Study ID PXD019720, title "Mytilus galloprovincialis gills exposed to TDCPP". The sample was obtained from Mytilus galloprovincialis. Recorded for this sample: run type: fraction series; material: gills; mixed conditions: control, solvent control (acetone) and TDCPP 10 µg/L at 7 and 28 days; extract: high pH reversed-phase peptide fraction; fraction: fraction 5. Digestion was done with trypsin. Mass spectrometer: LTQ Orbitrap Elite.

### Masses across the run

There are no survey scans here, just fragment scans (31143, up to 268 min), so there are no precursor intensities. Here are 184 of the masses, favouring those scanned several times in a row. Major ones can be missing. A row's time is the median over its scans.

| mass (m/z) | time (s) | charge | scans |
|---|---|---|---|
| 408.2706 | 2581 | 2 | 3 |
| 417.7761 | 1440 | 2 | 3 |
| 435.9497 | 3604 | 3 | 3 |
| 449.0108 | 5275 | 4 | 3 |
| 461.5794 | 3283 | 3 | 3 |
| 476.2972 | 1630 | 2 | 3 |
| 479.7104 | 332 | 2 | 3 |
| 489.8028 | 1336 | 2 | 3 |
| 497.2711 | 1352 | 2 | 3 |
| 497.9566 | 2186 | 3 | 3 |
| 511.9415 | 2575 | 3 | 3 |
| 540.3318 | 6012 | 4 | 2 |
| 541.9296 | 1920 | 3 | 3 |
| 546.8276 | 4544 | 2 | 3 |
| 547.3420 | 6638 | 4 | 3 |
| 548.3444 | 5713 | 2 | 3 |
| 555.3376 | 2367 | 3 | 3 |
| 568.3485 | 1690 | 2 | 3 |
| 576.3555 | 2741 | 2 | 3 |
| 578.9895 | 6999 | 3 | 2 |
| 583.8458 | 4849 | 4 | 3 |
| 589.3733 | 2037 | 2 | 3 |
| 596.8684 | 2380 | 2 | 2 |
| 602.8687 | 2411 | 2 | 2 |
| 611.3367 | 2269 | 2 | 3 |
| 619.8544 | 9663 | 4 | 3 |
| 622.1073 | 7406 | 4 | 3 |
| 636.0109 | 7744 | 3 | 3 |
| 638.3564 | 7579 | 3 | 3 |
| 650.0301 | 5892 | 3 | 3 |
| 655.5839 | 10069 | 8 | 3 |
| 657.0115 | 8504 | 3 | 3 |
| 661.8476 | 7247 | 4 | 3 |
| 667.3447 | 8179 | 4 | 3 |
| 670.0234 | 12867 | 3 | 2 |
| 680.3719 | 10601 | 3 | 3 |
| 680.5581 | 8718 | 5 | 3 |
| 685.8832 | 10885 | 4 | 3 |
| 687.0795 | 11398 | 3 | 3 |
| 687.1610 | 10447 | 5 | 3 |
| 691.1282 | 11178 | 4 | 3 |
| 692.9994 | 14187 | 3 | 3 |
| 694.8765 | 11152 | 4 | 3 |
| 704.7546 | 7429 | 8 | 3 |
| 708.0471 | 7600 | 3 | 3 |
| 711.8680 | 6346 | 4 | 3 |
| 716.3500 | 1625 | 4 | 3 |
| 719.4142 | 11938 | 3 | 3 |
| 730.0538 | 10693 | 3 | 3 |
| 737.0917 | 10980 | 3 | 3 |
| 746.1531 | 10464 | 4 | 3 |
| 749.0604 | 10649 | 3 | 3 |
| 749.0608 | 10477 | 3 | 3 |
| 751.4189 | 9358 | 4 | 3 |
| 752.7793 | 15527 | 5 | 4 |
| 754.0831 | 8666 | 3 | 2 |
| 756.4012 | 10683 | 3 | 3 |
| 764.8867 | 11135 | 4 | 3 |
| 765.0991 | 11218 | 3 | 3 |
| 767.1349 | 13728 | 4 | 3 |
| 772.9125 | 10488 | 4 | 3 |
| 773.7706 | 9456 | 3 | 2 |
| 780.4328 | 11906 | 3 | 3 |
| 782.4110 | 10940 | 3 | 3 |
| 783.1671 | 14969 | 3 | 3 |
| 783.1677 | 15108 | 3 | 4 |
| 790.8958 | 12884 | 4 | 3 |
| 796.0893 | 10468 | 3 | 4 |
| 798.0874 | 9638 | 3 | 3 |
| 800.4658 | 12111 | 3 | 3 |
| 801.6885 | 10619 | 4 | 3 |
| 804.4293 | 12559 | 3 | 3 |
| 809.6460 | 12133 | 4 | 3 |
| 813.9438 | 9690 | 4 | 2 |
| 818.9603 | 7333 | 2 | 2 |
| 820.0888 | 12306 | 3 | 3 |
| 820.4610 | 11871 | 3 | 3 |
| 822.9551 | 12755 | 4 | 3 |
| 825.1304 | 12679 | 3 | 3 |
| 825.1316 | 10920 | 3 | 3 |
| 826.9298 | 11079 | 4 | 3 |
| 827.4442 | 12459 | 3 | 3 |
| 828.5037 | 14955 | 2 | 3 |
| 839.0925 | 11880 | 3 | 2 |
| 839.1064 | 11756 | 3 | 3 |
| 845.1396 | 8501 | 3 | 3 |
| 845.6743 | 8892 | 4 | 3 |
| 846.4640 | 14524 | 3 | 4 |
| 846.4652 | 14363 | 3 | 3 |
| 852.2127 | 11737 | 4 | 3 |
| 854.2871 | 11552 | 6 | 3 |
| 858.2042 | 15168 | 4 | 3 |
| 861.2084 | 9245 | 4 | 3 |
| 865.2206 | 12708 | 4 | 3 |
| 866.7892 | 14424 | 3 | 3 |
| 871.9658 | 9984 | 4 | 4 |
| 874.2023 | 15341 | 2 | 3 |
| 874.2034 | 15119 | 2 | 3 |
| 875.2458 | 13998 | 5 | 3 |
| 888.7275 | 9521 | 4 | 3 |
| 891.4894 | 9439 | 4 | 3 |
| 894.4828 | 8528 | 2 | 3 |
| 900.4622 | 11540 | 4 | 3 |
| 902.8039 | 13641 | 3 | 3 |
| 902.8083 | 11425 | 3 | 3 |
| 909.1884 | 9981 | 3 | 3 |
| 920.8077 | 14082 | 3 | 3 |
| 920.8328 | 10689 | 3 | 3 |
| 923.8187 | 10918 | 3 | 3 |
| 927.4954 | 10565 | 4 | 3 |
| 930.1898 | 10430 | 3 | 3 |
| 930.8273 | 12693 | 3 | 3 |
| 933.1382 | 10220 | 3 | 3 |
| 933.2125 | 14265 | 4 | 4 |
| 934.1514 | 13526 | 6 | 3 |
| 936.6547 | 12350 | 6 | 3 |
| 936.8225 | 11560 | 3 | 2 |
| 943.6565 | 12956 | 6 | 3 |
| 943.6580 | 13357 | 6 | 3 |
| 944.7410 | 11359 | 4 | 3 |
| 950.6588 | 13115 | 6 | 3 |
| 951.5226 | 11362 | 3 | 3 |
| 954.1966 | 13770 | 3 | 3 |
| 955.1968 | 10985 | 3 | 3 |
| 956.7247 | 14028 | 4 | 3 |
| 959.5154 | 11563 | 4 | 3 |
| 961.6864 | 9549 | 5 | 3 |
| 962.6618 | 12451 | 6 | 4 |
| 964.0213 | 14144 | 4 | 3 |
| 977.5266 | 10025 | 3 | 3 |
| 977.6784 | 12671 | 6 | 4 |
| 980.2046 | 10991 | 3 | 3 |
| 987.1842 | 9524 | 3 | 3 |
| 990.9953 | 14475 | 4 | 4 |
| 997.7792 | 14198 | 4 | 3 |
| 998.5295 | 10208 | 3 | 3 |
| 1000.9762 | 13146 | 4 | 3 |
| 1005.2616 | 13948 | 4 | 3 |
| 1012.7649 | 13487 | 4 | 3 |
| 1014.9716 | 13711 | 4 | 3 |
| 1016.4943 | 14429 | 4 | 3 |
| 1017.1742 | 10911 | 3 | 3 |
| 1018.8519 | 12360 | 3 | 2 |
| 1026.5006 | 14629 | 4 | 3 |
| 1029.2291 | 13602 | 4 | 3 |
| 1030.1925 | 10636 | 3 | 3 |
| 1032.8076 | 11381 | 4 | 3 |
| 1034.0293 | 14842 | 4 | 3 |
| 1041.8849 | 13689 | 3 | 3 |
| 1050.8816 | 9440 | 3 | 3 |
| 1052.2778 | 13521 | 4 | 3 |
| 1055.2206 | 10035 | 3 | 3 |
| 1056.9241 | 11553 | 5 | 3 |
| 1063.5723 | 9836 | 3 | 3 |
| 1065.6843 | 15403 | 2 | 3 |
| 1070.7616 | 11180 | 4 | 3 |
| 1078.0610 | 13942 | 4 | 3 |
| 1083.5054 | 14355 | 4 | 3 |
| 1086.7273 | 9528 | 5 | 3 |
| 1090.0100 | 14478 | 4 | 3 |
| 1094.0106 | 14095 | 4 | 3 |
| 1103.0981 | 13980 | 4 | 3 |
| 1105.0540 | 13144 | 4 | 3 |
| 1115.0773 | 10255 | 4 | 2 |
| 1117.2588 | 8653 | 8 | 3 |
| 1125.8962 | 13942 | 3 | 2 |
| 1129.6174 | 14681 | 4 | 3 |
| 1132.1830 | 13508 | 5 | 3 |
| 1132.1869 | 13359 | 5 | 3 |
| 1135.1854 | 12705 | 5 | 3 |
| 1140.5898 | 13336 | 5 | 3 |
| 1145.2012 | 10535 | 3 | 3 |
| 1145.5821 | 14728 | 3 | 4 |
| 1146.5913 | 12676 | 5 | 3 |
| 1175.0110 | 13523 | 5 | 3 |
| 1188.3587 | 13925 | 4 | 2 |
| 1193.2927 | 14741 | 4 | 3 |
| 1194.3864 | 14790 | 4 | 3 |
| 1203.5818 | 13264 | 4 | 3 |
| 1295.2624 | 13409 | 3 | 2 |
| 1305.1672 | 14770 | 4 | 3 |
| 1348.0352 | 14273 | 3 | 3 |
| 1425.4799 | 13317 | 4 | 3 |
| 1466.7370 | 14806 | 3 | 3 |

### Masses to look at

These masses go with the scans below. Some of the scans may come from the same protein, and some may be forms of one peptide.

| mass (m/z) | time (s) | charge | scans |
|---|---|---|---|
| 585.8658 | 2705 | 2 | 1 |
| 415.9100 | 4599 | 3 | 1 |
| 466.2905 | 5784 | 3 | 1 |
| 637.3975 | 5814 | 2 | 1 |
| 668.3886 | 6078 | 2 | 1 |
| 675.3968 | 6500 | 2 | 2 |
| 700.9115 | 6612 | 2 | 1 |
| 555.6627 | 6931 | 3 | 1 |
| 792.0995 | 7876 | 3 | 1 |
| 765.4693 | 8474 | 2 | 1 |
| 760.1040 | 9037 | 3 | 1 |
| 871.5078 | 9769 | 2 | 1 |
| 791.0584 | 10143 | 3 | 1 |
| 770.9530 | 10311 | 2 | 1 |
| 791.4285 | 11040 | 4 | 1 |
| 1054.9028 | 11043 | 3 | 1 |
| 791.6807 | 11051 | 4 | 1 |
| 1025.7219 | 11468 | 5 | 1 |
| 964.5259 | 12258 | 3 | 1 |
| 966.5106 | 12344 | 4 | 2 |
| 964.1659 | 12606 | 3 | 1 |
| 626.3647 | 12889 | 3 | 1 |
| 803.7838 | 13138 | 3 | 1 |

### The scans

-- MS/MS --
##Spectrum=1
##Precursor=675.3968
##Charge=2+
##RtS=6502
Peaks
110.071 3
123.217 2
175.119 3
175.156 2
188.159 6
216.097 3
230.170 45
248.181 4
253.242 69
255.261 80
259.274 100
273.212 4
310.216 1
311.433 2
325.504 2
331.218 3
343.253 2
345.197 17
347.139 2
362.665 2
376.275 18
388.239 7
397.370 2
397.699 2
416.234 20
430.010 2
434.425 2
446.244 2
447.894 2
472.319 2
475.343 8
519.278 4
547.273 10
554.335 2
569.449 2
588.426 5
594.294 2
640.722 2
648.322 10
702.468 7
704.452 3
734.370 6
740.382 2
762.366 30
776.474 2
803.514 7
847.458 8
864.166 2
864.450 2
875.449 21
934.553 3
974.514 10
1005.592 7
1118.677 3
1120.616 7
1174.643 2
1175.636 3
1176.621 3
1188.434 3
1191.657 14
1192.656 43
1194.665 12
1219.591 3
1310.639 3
Peptide call: [TMT6plex]-DAMTNLVK[TMT6plex], 0.99
Identified fragments: whole tag (230.17) | b1 (345.20) | int(MTN) (347.14) | y1 (376.28) | a2 (388.24) | b2 (416.23) | y2 (475.34) | a3 (519.28) | b3 (547.27) | y3 (588.43) | b4 (648.32) | y4 (702.47) | a5 (734.37) | b5 (762.37) | y5 (803.51) | a6 (847.46) | b6 (875.45) | y6 (934.55) | b7 (974.51) | y7 (1005.59)

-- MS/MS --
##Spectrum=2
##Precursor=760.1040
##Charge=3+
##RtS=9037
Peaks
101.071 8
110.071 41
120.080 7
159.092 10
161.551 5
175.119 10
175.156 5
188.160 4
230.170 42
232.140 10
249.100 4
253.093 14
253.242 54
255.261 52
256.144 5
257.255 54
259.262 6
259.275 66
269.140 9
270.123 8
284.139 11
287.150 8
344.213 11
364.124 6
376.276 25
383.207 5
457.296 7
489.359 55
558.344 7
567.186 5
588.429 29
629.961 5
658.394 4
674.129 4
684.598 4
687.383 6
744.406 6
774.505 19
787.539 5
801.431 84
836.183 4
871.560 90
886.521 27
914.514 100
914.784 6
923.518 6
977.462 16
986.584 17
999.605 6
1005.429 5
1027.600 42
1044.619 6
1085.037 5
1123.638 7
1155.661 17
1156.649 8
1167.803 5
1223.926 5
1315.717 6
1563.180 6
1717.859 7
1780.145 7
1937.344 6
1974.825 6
Peptide call: [TMT6plex]-NITEGGLIQHDPWVLK[TMT6plex], 0.99
Identified fragments: imm Q (101.07) | imm H (110.07) | imm W (159.09) | whole tag (230.17) | int(HD) (253.09) | int(PW-CO) (256.14) | int(PW) (284.14) | b1 (344.21) | y1 (376.28) | int(PWV) (383.21) | b2 (457.30) | y2 (489.36) | b3 (558.34) | y3 (588.43) | b4 (687.38) | b5 (744.41) | y4 (774.51) | b6 (801.43) | y5 (871.56) | a7 (886.52) | b7 (914.51) | y6 (986.58) | a8 (999.61) | b8 (1027.60) | y7 (1123.64) | b9 (1155.66)

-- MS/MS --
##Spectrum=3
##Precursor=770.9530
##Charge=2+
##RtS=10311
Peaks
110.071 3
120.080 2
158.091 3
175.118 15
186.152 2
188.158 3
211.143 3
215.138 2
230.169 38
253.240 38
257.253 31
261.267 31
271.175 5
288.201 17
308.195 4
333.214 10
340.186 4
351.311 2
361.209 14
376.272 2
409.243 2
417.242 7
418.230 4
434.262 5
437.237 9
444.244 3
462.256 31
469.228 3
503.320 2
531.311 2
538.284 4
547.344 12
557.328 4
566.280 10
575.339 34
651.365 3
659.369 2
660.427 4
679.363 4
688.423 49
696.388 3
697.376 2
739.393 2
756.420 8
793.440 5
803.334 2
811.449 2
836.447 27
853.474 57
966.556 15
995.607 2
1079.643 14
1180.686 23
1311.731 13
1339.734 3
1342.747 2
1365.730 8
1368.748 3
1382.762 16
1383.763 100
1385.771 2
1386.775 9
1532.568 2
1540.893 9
Peptide call: [TMT6plex]-MTILPPLEEIR, 0.99
Identified fragments: y1-NH3 (158.09) | y1 (175.12) | int(LP) (211.14) | int(TI) (215.14) | whole tag (230.17) | y2-NH3 (271.18) | y2 (288.20) | int(LPP) (308.20) | a1 (333.21) | int(PLE) (340.19) | b1 (361.21) | y3 (417.24) | y7-H2O^2 (418.23) | a2 (434.26) | int(PPLE) (437.24) | b2-H2O (444.24) | b2 (462.26) | int(PLEE) (469.23) | a3 (547.34) | b3-H2O (557.33) | int(PPLEE) (566.28) | b3 (575.34) | y5 (659.37) | a4 (660.43) | int(PPLEEI) (679.36) | b4 (688.42) | y6-NH3 (739.39) | y6 (756.42) | y7-NH3 (836.45) | y7 (853.47) | y8 (966.56) | b7 (995.61) | y9 (1079.64) | y10 (1180.69) | prec (1540.89)

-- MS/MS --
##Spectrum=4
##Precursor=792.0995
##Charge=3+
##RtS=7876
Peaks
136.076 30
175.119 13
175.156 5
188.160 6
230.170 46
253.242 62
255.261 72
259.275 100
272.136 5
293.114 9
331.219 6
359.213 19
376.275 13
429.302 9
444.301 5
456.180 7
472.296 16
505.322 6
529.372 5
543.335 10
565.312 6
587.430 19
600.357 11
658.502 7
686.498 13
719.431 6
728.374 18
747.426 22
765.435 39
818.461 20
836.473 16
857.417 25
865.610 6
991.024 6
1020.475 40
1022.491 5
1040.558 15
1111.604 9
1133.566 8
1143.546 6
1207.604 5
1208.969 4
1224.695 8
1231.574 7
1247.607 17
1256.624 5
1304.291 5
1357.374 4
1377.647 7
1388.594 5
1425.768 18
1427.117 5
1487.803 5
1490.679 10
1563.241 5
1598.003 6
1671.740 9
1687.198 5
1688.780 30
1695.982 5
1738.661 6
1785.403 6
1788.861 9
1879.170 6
Peptide call: [TMT6plex]-K[TMT6plex]VPTNENLYEYYLNR, 0.99
Identified fragments: imm Y (136.08) | y1 (175.12) | whole tag (230.17) | y2-NH3 (272.14) | int(YEY) (456.18) | y4 (565.31) | b1 (587.43) | a2 (658.50) | b2 (686.50) | y5 (728.37) | y6 (857.42) | y7 (1020.48) | y8 (1133.57) | b7-NH3 (1224.70) | y9 (1247.61) | y13 (1688.78)

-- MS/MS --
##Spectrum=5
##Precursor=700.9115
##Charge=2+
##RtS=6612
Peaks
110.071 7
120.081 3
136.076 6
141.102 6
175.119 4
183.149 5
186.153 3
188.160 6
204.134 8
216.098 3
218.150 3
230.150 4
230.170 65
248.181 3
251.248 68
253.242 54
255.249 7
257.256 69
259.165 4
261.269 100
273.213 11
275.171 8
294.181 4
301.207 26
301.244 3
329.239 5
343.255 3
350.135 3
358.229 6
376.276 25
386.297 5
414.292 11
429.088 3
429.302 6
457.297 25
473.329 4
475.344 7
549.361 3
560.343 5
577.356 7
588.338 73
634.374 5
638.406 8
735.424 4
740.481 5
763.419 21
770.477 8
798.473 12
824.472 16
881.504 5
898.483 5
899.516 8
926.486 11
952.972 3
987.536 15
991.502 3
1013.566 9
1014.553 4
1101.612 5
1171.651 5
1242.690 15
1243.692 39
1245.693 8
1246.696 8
Peptide call: [TMT6plex]-AIYGEYVK[TMT6plex], 0.99
Identified fragments: imm Y (136.08) | whole tag (230.17) | a1 (273.21) | b1 (301.21) | y1 (376.28) | a2 (386.30) | b2 (414.29) | y2 (475.34) | a3 (549.36) | b3 (577.36) | b4 (634.37) | y3 (638.41) | a5 (735.42) | b5 (763.42) | y5 (824.47) | a6 (898.48) | b6 (926.49) | y6 (987.54)

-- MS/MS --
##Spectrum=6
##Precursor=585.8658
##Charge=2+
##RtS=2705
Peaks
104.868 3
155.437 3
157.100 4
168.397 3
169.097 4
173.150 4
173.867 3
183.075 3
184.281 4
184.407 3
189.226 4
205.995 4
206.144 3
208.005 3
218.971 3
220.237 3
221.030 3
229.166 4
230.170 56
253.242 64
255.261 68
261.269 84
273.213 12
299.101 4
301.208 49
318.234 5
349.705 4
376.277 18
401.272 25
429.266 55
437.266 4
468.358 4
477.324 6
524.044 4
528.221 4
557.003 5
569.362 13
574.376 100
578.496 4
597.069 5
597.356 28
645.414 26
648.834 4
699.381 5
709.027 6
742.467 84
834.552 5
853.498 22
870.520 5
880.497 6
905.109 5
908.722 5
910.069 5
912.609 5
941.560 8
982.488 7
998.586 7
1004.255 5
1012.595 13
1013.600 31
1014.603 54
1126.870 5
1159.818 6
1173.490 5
Peptide call: [TMT6plex]-AQPAPTK[TMT6plex], 0.99
Identified fragments: int(PA) (169.10) | whole tag (230.17) | a1 (273.21) | b1 (301.21) | y1 (376.28) | a2 (401.27) | b2 (429.27) | y2 (477.32) | a4 (569.36) | y3 (574.38) | b4 (597.36) | y4 (645.41) | y5 (742.47) | y6-NH3 (853.50) | y6 (870.52)

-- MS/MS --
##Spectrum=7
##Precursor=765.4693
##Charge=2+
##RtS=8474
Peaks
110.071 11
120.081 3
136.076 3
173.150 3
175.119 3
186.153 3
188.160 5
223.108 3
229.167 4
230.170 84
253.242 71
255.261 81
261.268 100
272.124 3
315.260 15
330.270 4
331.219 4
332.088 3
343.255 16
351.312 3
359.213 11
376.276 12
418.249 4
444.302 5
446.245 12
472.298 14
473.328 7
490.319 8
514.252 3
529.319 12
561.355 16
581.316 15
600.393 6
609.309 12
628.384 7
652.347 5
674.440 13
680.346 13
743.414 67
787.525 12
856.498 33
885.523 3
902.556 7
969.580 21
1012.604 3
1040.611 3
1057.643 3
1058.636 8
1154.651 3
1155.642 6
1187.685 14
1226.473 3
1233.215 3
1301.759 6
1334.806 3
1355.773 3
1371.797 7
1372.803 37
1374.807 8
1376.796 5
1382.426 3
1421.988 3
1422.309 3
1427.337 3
Peptide call: [TMT6plex]-IEGVDIIANK[TMT6plex], 0.99
Identified fragments: whole tag (230.17) | int(GVD) (272.12) | a1 (315.26) | b1 (343.26) | y1 (376.28) | a2 (444.30) | b2 (472.30) | y2 (490.32) | b3 (529.32) | y3 (561.36) | a4 (600.39) | b4 (628.38) | y4 (674.44) | b5 (743.41) | y5 (787.53) | b6 (856.50) | y6-NH3 (885.52) | y6 (902.56) | b7 (969.58) | b8 (1040.61) | y8 (1058.64) | b9 (1154.65) | y9 (1187.69)

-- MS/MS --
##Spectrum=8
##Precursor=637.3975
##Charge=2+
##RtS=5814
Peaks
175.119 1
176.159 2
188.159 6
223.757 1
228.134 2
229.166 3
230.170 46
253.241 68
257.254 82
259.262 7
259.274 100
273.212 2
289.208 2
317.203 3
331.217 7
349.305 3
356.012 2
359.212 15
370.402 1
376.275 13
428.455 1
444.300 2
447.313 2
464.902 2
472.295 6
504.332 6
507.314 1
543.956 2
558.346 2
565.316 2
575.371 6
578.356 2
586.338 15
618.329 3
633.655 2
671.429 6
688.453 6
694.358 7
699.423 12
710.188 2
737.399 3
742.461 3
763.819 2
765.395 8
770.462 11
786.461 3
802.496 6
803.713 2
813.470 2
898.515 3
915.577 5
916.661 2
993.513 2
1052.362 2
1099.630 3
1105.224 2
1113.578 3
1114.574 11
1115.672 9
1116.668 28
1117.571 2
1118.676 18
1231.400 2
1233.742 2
Peptide call: [TMT6plex]-ELNLAQK[TMT6plex], 0.90
Identified fragments: whole tag (230.17) | a1 (331.22) | b1 (359.21) | y1 (376.28) | a2 (444.30) | b2 (472.30) | y2 (504.33) | a3 (558.35) | y3 (575.37) | b3 (586.34) | y4-NH3 (671.43) | y4 (688.45) | b4 (699.42) | a5 (742.46) | b5 (770.46) | y5 (802.50) | b6 (898.52) | y6 (915.58)
Probable co-eluting peptide: [TMT6plex]-SFTEAMK[TMT6plex], charge 2, m/z 636.36; its peaks: y2 (507.31) | b3 (565.32) | y3 (578.36) | b4 (694.36) | b5 (765.40)

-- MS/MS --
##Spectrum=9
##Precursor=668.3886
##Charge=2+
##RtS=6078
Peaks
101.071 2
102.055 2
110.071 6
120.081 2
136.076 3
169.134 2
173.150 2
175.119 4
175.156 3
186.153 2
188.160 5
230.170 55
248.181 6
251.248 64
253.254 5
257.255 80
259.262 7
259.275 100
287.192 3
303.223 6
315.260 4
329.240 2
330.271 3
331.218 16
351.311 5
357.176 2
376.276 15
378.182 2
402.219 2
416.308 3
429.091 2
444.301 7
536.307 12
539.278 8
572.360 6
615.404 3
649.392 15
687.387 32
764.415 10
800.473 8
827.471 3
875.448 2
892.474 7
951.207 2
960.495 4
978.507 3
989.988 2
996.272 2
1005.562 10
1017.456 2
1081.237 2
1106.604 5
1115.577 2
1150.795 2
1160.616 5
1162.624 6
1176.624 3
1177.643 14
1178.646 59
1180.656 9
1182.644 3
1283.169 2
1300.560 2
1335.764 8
Peptide call: [TMT6plex]-TLQDLC[Carbamidomethyl]K[TMT6plex], 0.99
Identified fragments: imm Q (101.07) | whole tag (230.17) | a1 (303.22) | b1 (331.22) | int(LQD) (357.18) | y1 (376.28) | a2 (416.31) | b2 (444.30) | y2 (536.31) | b3 (572.36) | y3 (649.39) | b4 (687.39) | y4 (764.42) | b5 (800.47) | y5-NH3 (875.45) | y5 (892.47) | b6 (960.50) | y6 (1005.56) | prec (1335.76)

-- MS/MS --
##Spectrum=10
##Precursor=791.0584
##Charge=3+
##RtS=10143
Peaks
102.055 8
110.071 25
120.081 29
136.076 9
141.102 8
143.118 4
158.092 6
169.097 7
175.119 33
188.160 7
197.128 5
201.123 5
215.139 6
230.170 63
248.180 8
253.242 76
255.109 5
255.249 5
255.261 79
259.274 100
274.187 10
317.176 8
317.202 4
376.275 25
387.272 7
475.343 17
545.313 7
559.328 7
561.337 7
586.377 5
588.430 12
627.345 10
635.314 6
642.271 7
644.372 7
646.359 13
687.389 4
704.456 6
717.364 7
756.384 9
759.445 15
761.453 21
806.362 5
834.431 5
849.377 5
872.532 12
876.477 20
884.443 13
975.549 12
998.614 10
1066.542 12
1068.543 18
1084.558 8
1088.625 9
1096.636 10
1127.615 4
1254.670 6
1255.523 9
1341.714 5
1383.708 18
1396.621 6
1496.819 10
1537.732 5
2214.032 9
Peptide call: [TMT6plex]-GFREDC[Carbamidomethyl]C[Carbamidomethyl]ELVDSLITATR, 0.90
Identified fragments: imm E (102.06) | imm F (120.08) | y1-NH3 (158.09) | y1 (175.12) | whole tag (230.17) | y5 (561.34) | b8^2 (642.27) | y7 (761.45) | b5 (834.43) | b12^2 (849.38) | y8 (876.48) | y9 (975.55) | y10 (1088.63) | b9 (1396.62) | y13 (1537.73)

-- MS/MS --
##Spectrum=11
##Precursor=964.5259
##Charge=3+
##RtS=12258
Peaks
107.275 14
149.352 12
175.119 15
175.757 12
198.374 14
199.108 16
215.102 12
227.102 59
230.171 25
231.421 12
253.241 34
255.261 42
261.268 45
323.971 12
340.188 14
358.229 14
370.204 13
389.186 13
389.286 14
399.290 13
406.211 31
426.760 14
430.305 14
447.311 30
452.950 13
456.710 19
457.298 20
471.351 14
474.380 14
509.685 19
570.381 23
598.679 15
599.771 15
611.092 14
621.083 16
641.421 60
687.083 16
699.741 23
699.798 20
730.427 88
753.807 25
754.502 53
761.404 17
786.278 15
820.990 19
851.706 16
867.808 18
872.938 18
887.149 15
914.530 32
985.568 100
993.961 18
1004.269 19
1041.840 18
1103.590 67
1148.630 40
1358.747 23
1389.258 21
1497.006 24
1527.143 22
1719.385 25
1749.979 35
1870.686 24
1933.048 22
Peptide call: [TMT6plex]-QVIALC[Carbamidomethyl]AYPELLTSPEFPADAK[TMT6plex], 0.99
Identified fragments: whole tag (230.17) | int(PEL) (340.19) | b1 (358.23) | y2 (447.31) | b2 (457.30) | b3 (570.38) | b4 (641.42) | y5 (730.43) | b5 (754.50) | b6 (914.53) | b7 (985.57) | y8 (1103.59) | b8 (1148.63)

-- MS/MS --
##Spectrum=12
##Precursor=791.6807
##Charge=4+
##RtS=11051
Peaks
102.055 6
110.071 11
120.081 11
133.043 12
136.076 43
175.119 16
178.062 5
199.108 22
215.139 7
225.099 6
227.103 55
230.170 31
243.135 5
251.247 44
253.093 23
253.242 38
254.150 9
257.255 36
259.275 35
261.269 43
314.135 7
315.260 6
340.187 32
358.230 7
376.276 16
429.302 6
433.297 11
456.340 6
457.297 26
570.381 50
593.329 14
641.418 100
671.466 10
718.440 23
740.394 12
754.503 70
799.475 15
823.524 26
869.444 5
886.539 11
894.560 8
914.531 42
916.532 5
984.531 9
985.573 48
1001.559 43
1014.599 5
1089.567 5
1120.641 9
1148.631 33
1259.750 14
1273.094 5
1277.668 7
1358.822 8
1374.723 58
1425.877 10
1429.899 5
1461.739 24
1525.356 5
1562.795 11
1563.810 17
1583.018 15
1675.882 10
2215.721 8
Peptide call: [TMT6plex]-QVIALC[Carbamidomethyl]AYPELLTSPEFPADAK[TMT6plex]DR as its M+1 isotope, 0.99
Identified fragments: imm E (102.06) | imm F (120.08) | imm C(cam) (133.04) | imm Y (136.08) | y1 (175.12) | int(PE-CO) (199.11) | int(LT) (215.14) | int(PE) (227.10) | whole tag (230.17) | int(EL) (243.14) | int(SPE) (314.14) | int(PEL) (340.19) | b1 (358.23) | a2 (429.30) | b2 (457.30) | b3 (570.38) | b4 (641.42) | y4 (718.44) | b5 (754.50) | a6 (886.54) | b6 (914.53) | y7-NH3 (984.53) | b7 (985.57) | y7 (1001.56) | y17^2 (1089.57) | a8 (1120.64) | b8 (1148.63) | y9 (1277.67) | b10 (1374.72) | y11 (1461.74) | y12 (1562.80) | y12 13C (1563.81) | y13 (1675.88)

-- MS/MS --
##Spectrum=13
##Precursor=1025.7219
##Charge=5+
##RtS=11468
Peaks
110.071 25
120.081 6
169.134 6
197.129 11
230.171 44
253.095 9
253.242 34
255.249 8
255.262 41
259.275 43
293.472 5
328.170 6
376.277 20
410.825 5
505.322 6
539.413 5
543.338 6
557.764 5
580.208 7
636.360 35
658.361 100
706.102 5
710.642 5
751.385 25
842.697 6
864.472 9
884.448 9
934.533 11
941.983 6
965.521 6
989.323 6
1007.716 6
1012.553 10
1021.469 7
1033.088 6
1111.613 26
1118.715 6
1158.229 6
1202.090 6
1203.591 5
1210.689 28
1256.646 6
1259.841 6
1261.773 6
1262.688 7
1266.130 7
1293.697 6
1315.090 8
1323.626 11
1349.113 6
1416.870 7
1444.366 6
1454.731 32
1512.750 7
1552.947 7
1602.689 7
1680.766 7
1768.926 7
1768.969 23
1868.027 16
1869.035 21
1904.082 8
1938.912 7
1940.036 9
Peptide call: [TMT6plex]-AELDPEK[TMT6plex]LDEAVVPVMFHDEETDEDK[TMT6plex]PTGSFTIDMEK[TMT6plex] as its M+1 isotope, 0.90
Identified fragments: imm H (110.07) | imm F (120.08) | whole tag (230.17) | int(PVM) (328.17) | y1 (376.28) | y2 (505.32) | b3 (543.34) | y3 (636.36) | b4 (658.36) | y4 (751.39) | y5 (864.47) | b6 (884.45) | b13^2 (934.53) | y6 (965.52) | y9 (1256.65) | y11 (1454.73) | b12 (1768.97) | b13 (1868.03) | b13 13C (1869.04)

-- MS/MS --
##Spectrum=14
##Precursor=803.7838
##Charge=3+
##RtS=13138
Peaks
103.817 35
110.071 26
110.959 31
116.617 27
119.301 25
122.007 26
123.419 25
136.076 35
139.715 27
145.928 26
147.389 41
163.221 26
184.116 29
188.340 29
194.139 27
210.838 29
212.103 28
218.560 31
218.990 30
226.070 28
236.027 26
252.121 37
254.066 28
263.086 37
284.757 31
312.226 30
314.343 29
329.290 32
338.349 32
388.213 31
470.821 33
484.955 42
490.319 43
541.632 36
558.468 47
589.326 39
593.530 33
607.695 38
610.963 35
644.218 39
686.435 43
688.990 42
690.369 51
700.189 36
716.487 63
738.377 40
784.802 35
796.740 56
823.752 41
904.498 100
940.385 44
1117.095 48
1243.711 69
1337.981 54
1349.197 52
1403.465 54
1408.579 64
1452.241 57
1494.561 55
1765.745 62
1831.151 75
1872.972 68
Peptide call: [TMT6plex]-IDMTITPIEESYALLNK[TMT6plex], 0.90
Identified fragments: imm Y (136.08) | y2 (490.32) | b3 (589.33) | b4 (690.37) | y4 (716.49) | b6 (904.50)

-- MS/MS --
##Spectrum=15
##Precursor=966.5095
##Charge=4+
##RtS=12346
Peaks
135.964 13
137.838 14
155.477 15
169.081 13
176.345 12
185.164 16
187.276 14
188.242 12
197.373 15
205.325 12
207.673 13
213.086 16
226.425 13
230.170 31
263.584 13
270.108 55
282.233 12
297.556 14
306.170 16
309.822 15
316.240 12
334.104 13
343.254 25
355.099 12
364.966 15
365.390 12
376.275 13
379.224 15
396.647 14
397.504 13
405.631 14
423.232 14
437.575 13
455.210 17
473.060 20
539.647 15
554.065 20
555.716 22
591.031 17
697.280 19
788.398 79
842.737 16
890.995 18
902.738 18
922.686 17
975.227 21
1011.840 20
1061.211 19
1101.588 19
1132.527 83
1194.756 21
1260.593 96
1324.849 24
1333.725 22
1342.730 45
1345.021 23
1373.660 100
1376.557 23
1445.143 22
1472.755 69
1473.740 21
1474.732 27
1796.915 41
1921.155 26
Peptide call: [TMT6plex]-IPFRGEGDQLPDIEPGDVIIVLQTQDHEVFTR, 0.90
Identified fragments: whole tag (230.17) | int(PGD) (270.11) | b1 (343.25) | y3 (423.23) | int(PDIE) (455.21) | y6 (788.40) | y15-NH3^2 (891.00) | b8 (1101.59) | y9 (1132.53) | y10 (1260.59) | b10 (1342.73) | y11 (1373.66) | y12 (1472.76) | b14 (1796.92)

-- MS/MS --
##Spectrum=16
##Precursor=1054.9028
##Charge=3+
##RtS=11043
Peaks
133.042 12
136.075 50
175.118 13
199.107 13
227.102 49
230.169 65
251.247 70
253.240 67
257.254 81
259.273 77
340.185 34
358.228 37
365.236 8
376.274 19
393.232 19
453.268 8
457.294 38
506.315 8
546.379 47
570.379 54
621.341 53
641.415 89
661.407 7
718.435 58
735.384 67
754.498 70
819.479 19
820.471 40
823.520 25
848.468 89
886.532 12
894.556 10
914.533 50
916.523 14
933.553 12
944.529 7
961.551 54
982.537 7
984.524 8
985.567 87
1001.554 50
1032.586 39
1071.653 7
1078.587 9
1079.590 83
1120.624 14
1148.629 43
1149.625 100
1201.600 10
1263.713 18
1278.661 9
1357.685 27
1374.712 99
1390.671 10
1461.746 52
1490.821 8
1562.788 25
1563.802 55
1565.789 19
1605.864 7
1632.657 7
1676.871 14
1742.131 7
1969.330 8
Compared with scan 11, this peptide measures about 271.13 Da heavier. Recurring here: scan 11's b1, b2, b3, b4, b5, b6, b7 and b8. Moved by the same mass: that scan's y2 to 718.44 (y4 here), y5 to 1001.55 (y7 here).
Peptide call: [TMT6plex]-QVIALC[Carbamidomethyl]AYPELLTSPEFPADAK[TMT6plex]DR, 0.99
Identified fragments: imm C(cam) (133.04) | imm Y (136.08) | y1 (175.12) | whole tag (230.17) | int(PEL) (340.19) | b1 (358.23) | int(PELL) (453.27) | b2 (457.29) | b3 (570.38) | b4 (641.42) | y4 (718.44) | b5 (754.50) | a6 (886.53) | b6 (914.53) | y7-NH3 (984.52) | b7 (985.57) | y7 (1001.55) | b8 (1148.63) | b10-NH3 (1357.69) | b10 (1374.71) | y11 (1461.75) | y12 (1562.79)

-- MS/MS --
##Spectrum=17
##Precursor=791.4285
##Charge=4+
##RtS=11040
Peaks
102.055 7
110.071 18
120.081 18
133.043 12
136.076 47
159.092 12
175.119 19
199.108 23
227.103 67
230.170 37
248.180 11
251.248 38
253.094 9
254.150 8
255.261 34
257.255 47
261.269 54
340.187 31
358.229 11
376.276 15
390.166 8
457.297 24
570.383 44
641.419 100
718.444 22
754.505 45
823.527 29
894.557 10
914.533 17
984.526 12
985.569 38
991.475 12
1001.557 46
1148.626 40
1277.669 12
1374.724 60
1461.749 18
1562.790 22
Same neutral mass as scan 16, in a different charge state and at about the same time. Shared peaks include that scan's b7, b8, b10, y1, y4, y7, y11 and y12.
Peptide call: [TMT6plex]-QVIALC[Carbamidomethyl]AYPELLTSPEFPADAK[TMT6plex]DR, 0.99
Identified fragments: imm E (102.06) | imm F (120.08) | imm C(cam) (133.04) | imm Y (136.08) | y1 (175.12) | int(PE-CO) (199.11) | int(PE) (227.10) | whole tag (230.17) | int(PEL) (340.19) | b1 (358.23) | int(YPE) (390.17) | b2 (457.30) | b3 (570.38) | b4 (641.42) | y4 (718.44) | b5 (754.51) | b6 (914.53) | y7-NH3 (984.53) | b7 (985.57) | y7 (1001.56) | b8 (1148.63) | y9 (1277.67) | b10 (1374.72) | y11 (1461.75) | y12 (1562.79)

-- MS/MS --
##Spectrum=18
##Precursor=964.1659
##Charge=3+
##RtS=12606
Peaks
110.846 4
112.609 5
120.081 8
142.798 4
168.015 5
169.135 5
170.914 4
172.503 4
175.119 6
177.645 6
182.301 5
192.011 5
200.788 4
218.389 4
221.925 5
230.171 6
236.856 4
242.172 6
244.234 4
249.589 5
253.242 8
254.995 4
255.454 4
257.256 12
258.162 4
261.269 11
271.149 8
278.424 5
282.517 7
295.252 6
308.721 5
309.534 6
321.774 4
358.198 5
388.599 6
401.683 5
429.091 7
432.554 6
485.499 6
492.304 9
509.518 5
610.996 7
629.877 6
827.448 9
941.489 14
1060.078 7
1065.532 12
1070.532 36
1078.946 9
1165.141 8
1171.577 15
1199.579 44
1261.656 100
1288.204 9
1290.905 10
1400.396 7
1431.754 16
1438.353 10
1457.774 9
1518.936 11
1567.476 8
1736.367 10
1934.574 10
Peptide call: [TMT6plex]-YVTFSGGEELFGLPVTQYQELQR, 0.90
Identified fragments: imm F (120.08) | y1 (175.12) | whole tag (230.17) | b2 (492.30) | b5 (827.45) | b7 (941.49) | y8 (1065.53) | b8 (1070.53) | a9 (1171.58) | b9 (1199.58) | y10 (1261.66) | y12 (1431.75)

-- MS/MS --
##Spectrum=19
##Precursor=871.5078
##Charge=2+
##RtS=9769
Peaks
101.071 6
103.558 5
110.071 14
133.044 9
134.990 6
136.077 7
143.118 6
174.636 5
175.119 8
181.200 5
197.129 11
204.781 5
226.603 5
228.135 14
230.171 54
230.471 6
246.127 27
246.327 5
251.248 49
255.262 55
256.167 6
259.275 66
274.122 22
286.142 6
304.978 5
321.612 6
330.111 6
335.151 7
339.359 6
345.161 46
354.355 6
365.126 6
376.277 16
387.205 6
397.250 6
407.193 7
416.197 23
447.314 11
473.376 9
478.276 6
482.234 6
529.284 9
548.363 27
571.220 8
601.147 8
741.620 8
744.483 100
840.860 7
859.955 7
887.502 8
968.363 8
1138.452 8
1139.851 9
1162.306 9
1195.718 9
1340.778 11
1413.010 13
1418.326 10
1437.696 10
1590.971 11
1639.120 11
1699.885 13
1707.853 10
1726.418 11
Peptide call: C[Carbamidomethyl]LAALNLEIPVTAK[TMT6plex], 0.99
Identified fragments: a1 (133.04) | whole tag (230.17) | a2 (246.13) | int(LAA) (256.17) | b2 (274.12) | b3 (345.16) | y1 (376.28) | b4 (416.20) | y2 (447.31) | b5 (529.28) | y3 (548.36) | y5 (744.48) | y9-H2O (1195.72)

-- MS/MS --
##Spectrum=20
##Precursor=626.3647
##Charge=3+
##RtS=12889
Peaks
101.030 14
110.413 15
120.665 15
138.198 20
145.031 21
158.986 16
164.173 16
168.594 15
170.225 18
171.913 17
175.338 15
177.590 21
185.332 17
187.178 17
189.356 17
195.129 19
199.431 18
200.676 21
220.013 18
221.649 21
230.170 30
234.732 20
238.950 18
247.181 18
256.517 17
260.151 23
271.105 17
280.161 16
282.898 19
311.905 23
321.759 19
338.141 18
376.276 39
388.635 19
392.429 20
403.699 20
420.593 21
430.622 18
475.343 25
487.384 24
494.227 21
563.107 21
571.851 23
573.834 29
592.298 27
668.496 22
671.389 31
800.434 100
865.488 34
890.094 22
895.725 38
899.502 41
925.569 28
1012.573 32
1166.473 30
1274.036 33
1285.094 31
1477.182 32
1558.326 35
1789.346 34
Peptide call: [TMT6plex]-IDVNEVLENFVK[TMT6plex], 0.85
Identified fragments: whole tag (230.17) | y1 (376.28) | y2 (475.34) | b4 (671.39) | b5 (800.43) | y5 (865.49) | b6 (899.50) | b7 (1012.57)

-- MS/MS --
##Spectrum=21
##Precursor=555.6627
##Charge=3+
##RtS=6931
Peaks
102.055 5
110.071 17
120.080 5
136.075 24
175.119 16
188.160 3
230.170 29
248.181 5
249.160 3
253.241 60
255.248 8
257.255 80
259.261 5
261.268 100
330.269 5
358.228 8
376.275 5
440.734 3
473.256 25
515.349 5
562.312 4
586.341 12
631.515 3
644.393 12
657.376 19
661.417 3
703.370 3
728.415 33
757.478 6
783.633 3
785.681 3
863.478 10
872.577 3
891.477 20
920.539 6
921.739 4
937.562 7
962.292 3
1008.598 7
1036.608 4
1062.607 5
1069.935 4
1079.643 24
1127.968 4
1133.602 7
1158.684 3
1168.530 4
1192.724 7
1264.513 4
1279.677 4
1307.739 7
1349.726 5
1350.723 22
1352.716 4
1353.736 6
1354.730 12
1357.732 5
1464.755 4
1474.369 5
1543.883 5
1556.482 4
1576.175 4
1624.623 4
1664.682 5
Peptide call: [TMT6plex]-QDIAAYIEK[TMT6plex]R, 0.99
Identified fragments: imm E (102.06) | imm Y (136.08) | y1 (175.12) | whole tag (230.17) | b1 (358.23) | b2 (473.26) | y2-NH3 (515.35) | b3 (586.34) | y3-NH3 (644.39) | b4 (657.38) | y3 (661.42) | b5 (728.42) | y4-NH3 (757.48) | a6 (863.48) | b6 (891.48) | y5-NH3 (920.54) | y5 (937.56) | y6 (1008.60) | y7-NH3 (1062.61) | y7 (1079.64) | b8 (1133.60) | y8 (1192.72) | y9 (1307.74)

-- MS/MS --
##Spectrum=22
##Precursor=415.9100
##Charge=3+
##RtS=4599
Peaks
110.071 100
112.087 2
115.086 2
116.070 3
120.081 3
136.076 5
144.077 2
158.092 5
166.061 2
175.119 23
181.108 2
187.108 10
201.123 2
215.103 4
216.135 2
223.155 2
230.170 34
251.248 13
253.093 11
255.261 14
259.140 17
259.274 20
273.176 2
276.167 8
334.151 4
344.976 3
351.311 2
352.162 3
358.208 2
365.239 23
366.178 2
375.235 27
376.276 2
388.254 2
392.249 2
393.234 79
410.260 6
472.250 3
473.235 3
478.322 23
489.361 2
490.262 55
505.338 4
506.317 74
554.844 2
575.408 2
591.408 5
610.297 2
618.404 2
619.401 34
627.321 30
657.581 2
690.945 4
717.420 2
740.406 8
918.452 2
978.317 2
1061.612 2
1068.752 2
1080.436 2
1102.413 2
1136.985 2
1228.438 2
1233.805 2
Peptide call: [TMT6plex]-YILHDVTR, 0.99
Identified fragments: imm H (110.07) | imm R-NH3 (112.09) | imm Y (136.08) | y1-NH3 (158.09) | y1 (175.12) | int(DV-CO) (187.11) | int(VT) (201.12) | int(DV) (215.10) | whole tag (230.17) | int(HD) (253.09) | y2-NH3 (259.14) | y2 (276.17) | int(HDV) (352.16) | y3-NH3 (358.21) | a1 (365.24) | int(LHD) (366.18) | y3 (375.24) | b1 (393.23) | y4-H2O (472.25) | y4-NH3 (473.24) | a2 (478.32) | y4 (490.26) | b2 (506.32) | a3 (591.41) | y5-NH3 (610.30) | b3 (619.40) | y5 (627.32) | y6 (740.41)

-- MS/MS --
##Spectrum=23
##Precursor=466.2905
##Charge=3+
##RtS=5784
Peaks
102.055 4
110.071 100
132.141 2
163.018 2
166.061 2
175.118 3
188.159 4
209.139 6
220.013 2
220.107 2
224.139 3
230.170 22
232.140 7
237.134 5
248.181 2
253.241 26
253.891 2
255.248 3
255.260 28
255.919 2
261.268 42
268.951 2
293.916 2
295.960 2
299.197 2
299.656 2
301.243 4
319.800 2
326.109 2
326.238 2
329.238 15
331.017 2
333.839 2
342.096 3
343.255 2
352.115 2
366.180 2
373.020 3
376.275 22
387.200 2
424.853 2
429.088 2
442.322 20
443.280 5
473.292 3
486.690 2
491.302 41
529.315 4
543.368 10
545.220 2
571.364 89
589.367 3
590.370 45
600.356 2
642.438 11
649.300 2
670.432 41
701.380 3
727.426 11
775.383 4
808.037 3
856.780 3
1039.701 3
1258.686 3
Peptide call: [TMT6plex]-VLEVHVDK[TMT6plex], 0.99
Identified fragments: imm E (102.06) | imm H (110.07) | int(VH-CO) (209.14) | whole tag (230.17) | int(VH) (237.13) | a1 (301.24) | b1 (329.24) | y1 (376.28) | b2 (442.32) | y2-H2O (473.29) | y2 (491.30) | a3 (543.37) | b3 (571.36) | y3 (590.37) | a4 (642.44) | b4 (670.43) | y4 (727.43)

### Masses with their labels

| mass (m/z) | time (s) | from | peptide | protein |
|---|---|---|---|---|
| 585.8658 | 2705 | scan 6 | [TMT6plex]-AQPAPTK[TMT6plex] | Dynein heavy chain, axonemal (A0A8B6FT09) |
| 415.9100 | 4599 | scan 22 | [TMT6plex]-YILHDVTR | Dynein heavy chain, axonemal (A0A8B6FT09) |
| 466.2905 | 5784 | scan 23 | [TMT6plex]-VLEVHVDK[TMT6plex] | DnaJ homolog subfamily A member 2 (A0A8B6CJG7) |
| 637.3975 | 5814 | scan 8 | [TMT6plex]-ELNLAQK[TMT6plex] | Dynein heavy chain, axonemal (A0A8B6FT09) |
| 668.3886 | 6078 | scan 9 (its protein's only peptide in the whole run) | [TMT6plex]-TLQDLC[Carbamidomethyl]K[TMT6plex] | BTB domain-containing protein (A0A8B6GV78) (rests on one peptide) |
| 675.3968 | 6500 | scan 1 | [TMT6plex]-DAMTNLVK[TMT6plex] | Dynein heavy chain, axonemal (A0A8B6FT09) |
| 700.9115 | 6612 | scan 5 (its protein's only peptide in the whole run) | [TMT6plex]-AIYGEYVK[TMT6plex] | Annexin (A0A8B6CGX2) (rests on one peptide) |
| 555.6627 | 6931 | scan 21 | [TMT6plex]-QDIAAYIEK[TMT6plex]R | alanine transaminase (A0A8B6EIW3) |
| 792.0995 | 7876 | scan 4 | [TMT6plex]-K[TMT6plex]VPTNENLYEYYLNR | Dynein heavy chain, axonemal (A0A8B6FT09) |
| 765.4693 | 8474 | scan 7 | [TMT6plex]-IEGVDIIANK[TMT6plex] | Dynein heavy chain, axonemal (A0A8B6FT09) |
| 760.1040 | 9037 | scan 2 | [TMT6plex]-NITEGGLIQHDPWVLK[TMT6plex] | Dynein heavy chain, axonemal (A0A8B6FT09) |
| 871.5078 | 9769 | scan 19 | C[Carbamidomethyl]LAALNLEIPVTAK[TMT6plex] | Dynein heavy chain, axonemal (A0A8B6FT09) |
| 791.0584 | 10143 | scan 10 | [TMT6plex]-GFREDC[Carbamidomethyl]C[Carbamidomethyl]ELVDSLITATR | Dynein heavy chain, axonemal (A0A8B6FT09) |
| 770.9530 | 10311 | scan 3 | [TMT6plex]-MTILPPLEEIR | alanine transaminase (A0A8B6EIW3) |
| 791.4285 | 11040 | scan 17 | [TMT6plex]-QVIALC[Carbamidomethyl]AYPELLTSPEFPADAK[TMT6plex]DR | alanine transaminase (A0A8B6EIW3) |
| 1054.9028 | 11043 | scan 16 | [TMT6plex]-QVIALC[Carbamidomethyl]AYPELLTSPEFPADAK[TMT6plex]DR | alanine transaminase (A0A8B6EIW3) |
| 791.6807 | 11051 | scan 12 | [TMT6plex]-QVIALC[Carbamidomethyl]AYPELLTSPEFPADAK[TMT6plex]DR as its M+1 isotope | alanine transaminase (A0A8B6EIW3) |
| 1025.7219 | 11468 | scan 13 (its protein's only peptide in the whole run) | [TMT6plex]-AELDPEK[TMT6plex]LDEAVVPVMFHDEETDEDK[TMT6plex]PTGSFTIDMEK[TMT6plex] as its M+1 isotope | Annexin (A0A8B6CGX2) (rests on one peptide) |
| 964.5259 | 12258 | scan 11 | [TMT6plex]-QVIALC[Carbamidomethyl]AYPELLTSPEFPADAK[TMT6plex] | alanine transaminase (A0A8B6EIW3) |
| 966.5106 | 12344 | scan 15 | [TMT6plex]-IPFRGEGDQLPDIEPGDVIIVLQTQDHEVFTR | DnaJ homolog subfamily A member 2 (A0A8B6CJG7) |
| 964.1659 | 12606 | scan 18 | [TMT6plex]-YVTFSGGEELFGLPVTQYQELQR | Dynein heavy chain, axonemal (A0A8B6FT09) |
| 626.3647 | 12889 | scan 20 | [TMT6plex]-IDVNEVLENFVK[TMT6plex] | Dynein heavy chain, axonemal (A0A8B6FT09) |
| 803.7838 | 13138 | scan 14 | [TMT6plex]-IDMTITPIEESYALLNK[TMT6plex] | Dynein heavy chain, axonemal (A0A8B6FT09) |

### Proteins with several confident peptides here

- Scans 1, 2, 4, 6, 7, 8, 10, 14, 18, 19, 20 and 22: 12 peptides of Dynein heavy chain, axonemal (MGAL_10B085544, A0A8B6FT09). These scans cover residues 60-66, 471-478, 560-569, 782-795, 1139-1150, 1277-1293, 1389-1411, 1415-1421, 2242-2257, 2764-2781, 2942-2949 and 3072-3086 of its 4635 residues.
- Scans 3, 11, 12, 16, 17 and 21: 4 peptides of alanine transaminase (MGAL_10B047857, A0A8B6EIW3). These scans cover residues 82-105, 132-141 and 465-475 of its 493 residues.
- Scans 5 and 13: 2 peptides of Annexin (MGAL_10B030904, A0A8B6CGX2). These scans cover residues 43-79 and 122-129 of its 233 residues.
- Scans 15 and 23: 2 peptides of DnaJ homolog subfamily A member 2 (MGAL_10B049415, A0A8B6CJG7). These scans cover residues 172-179 and 187-218 of its 367 residues.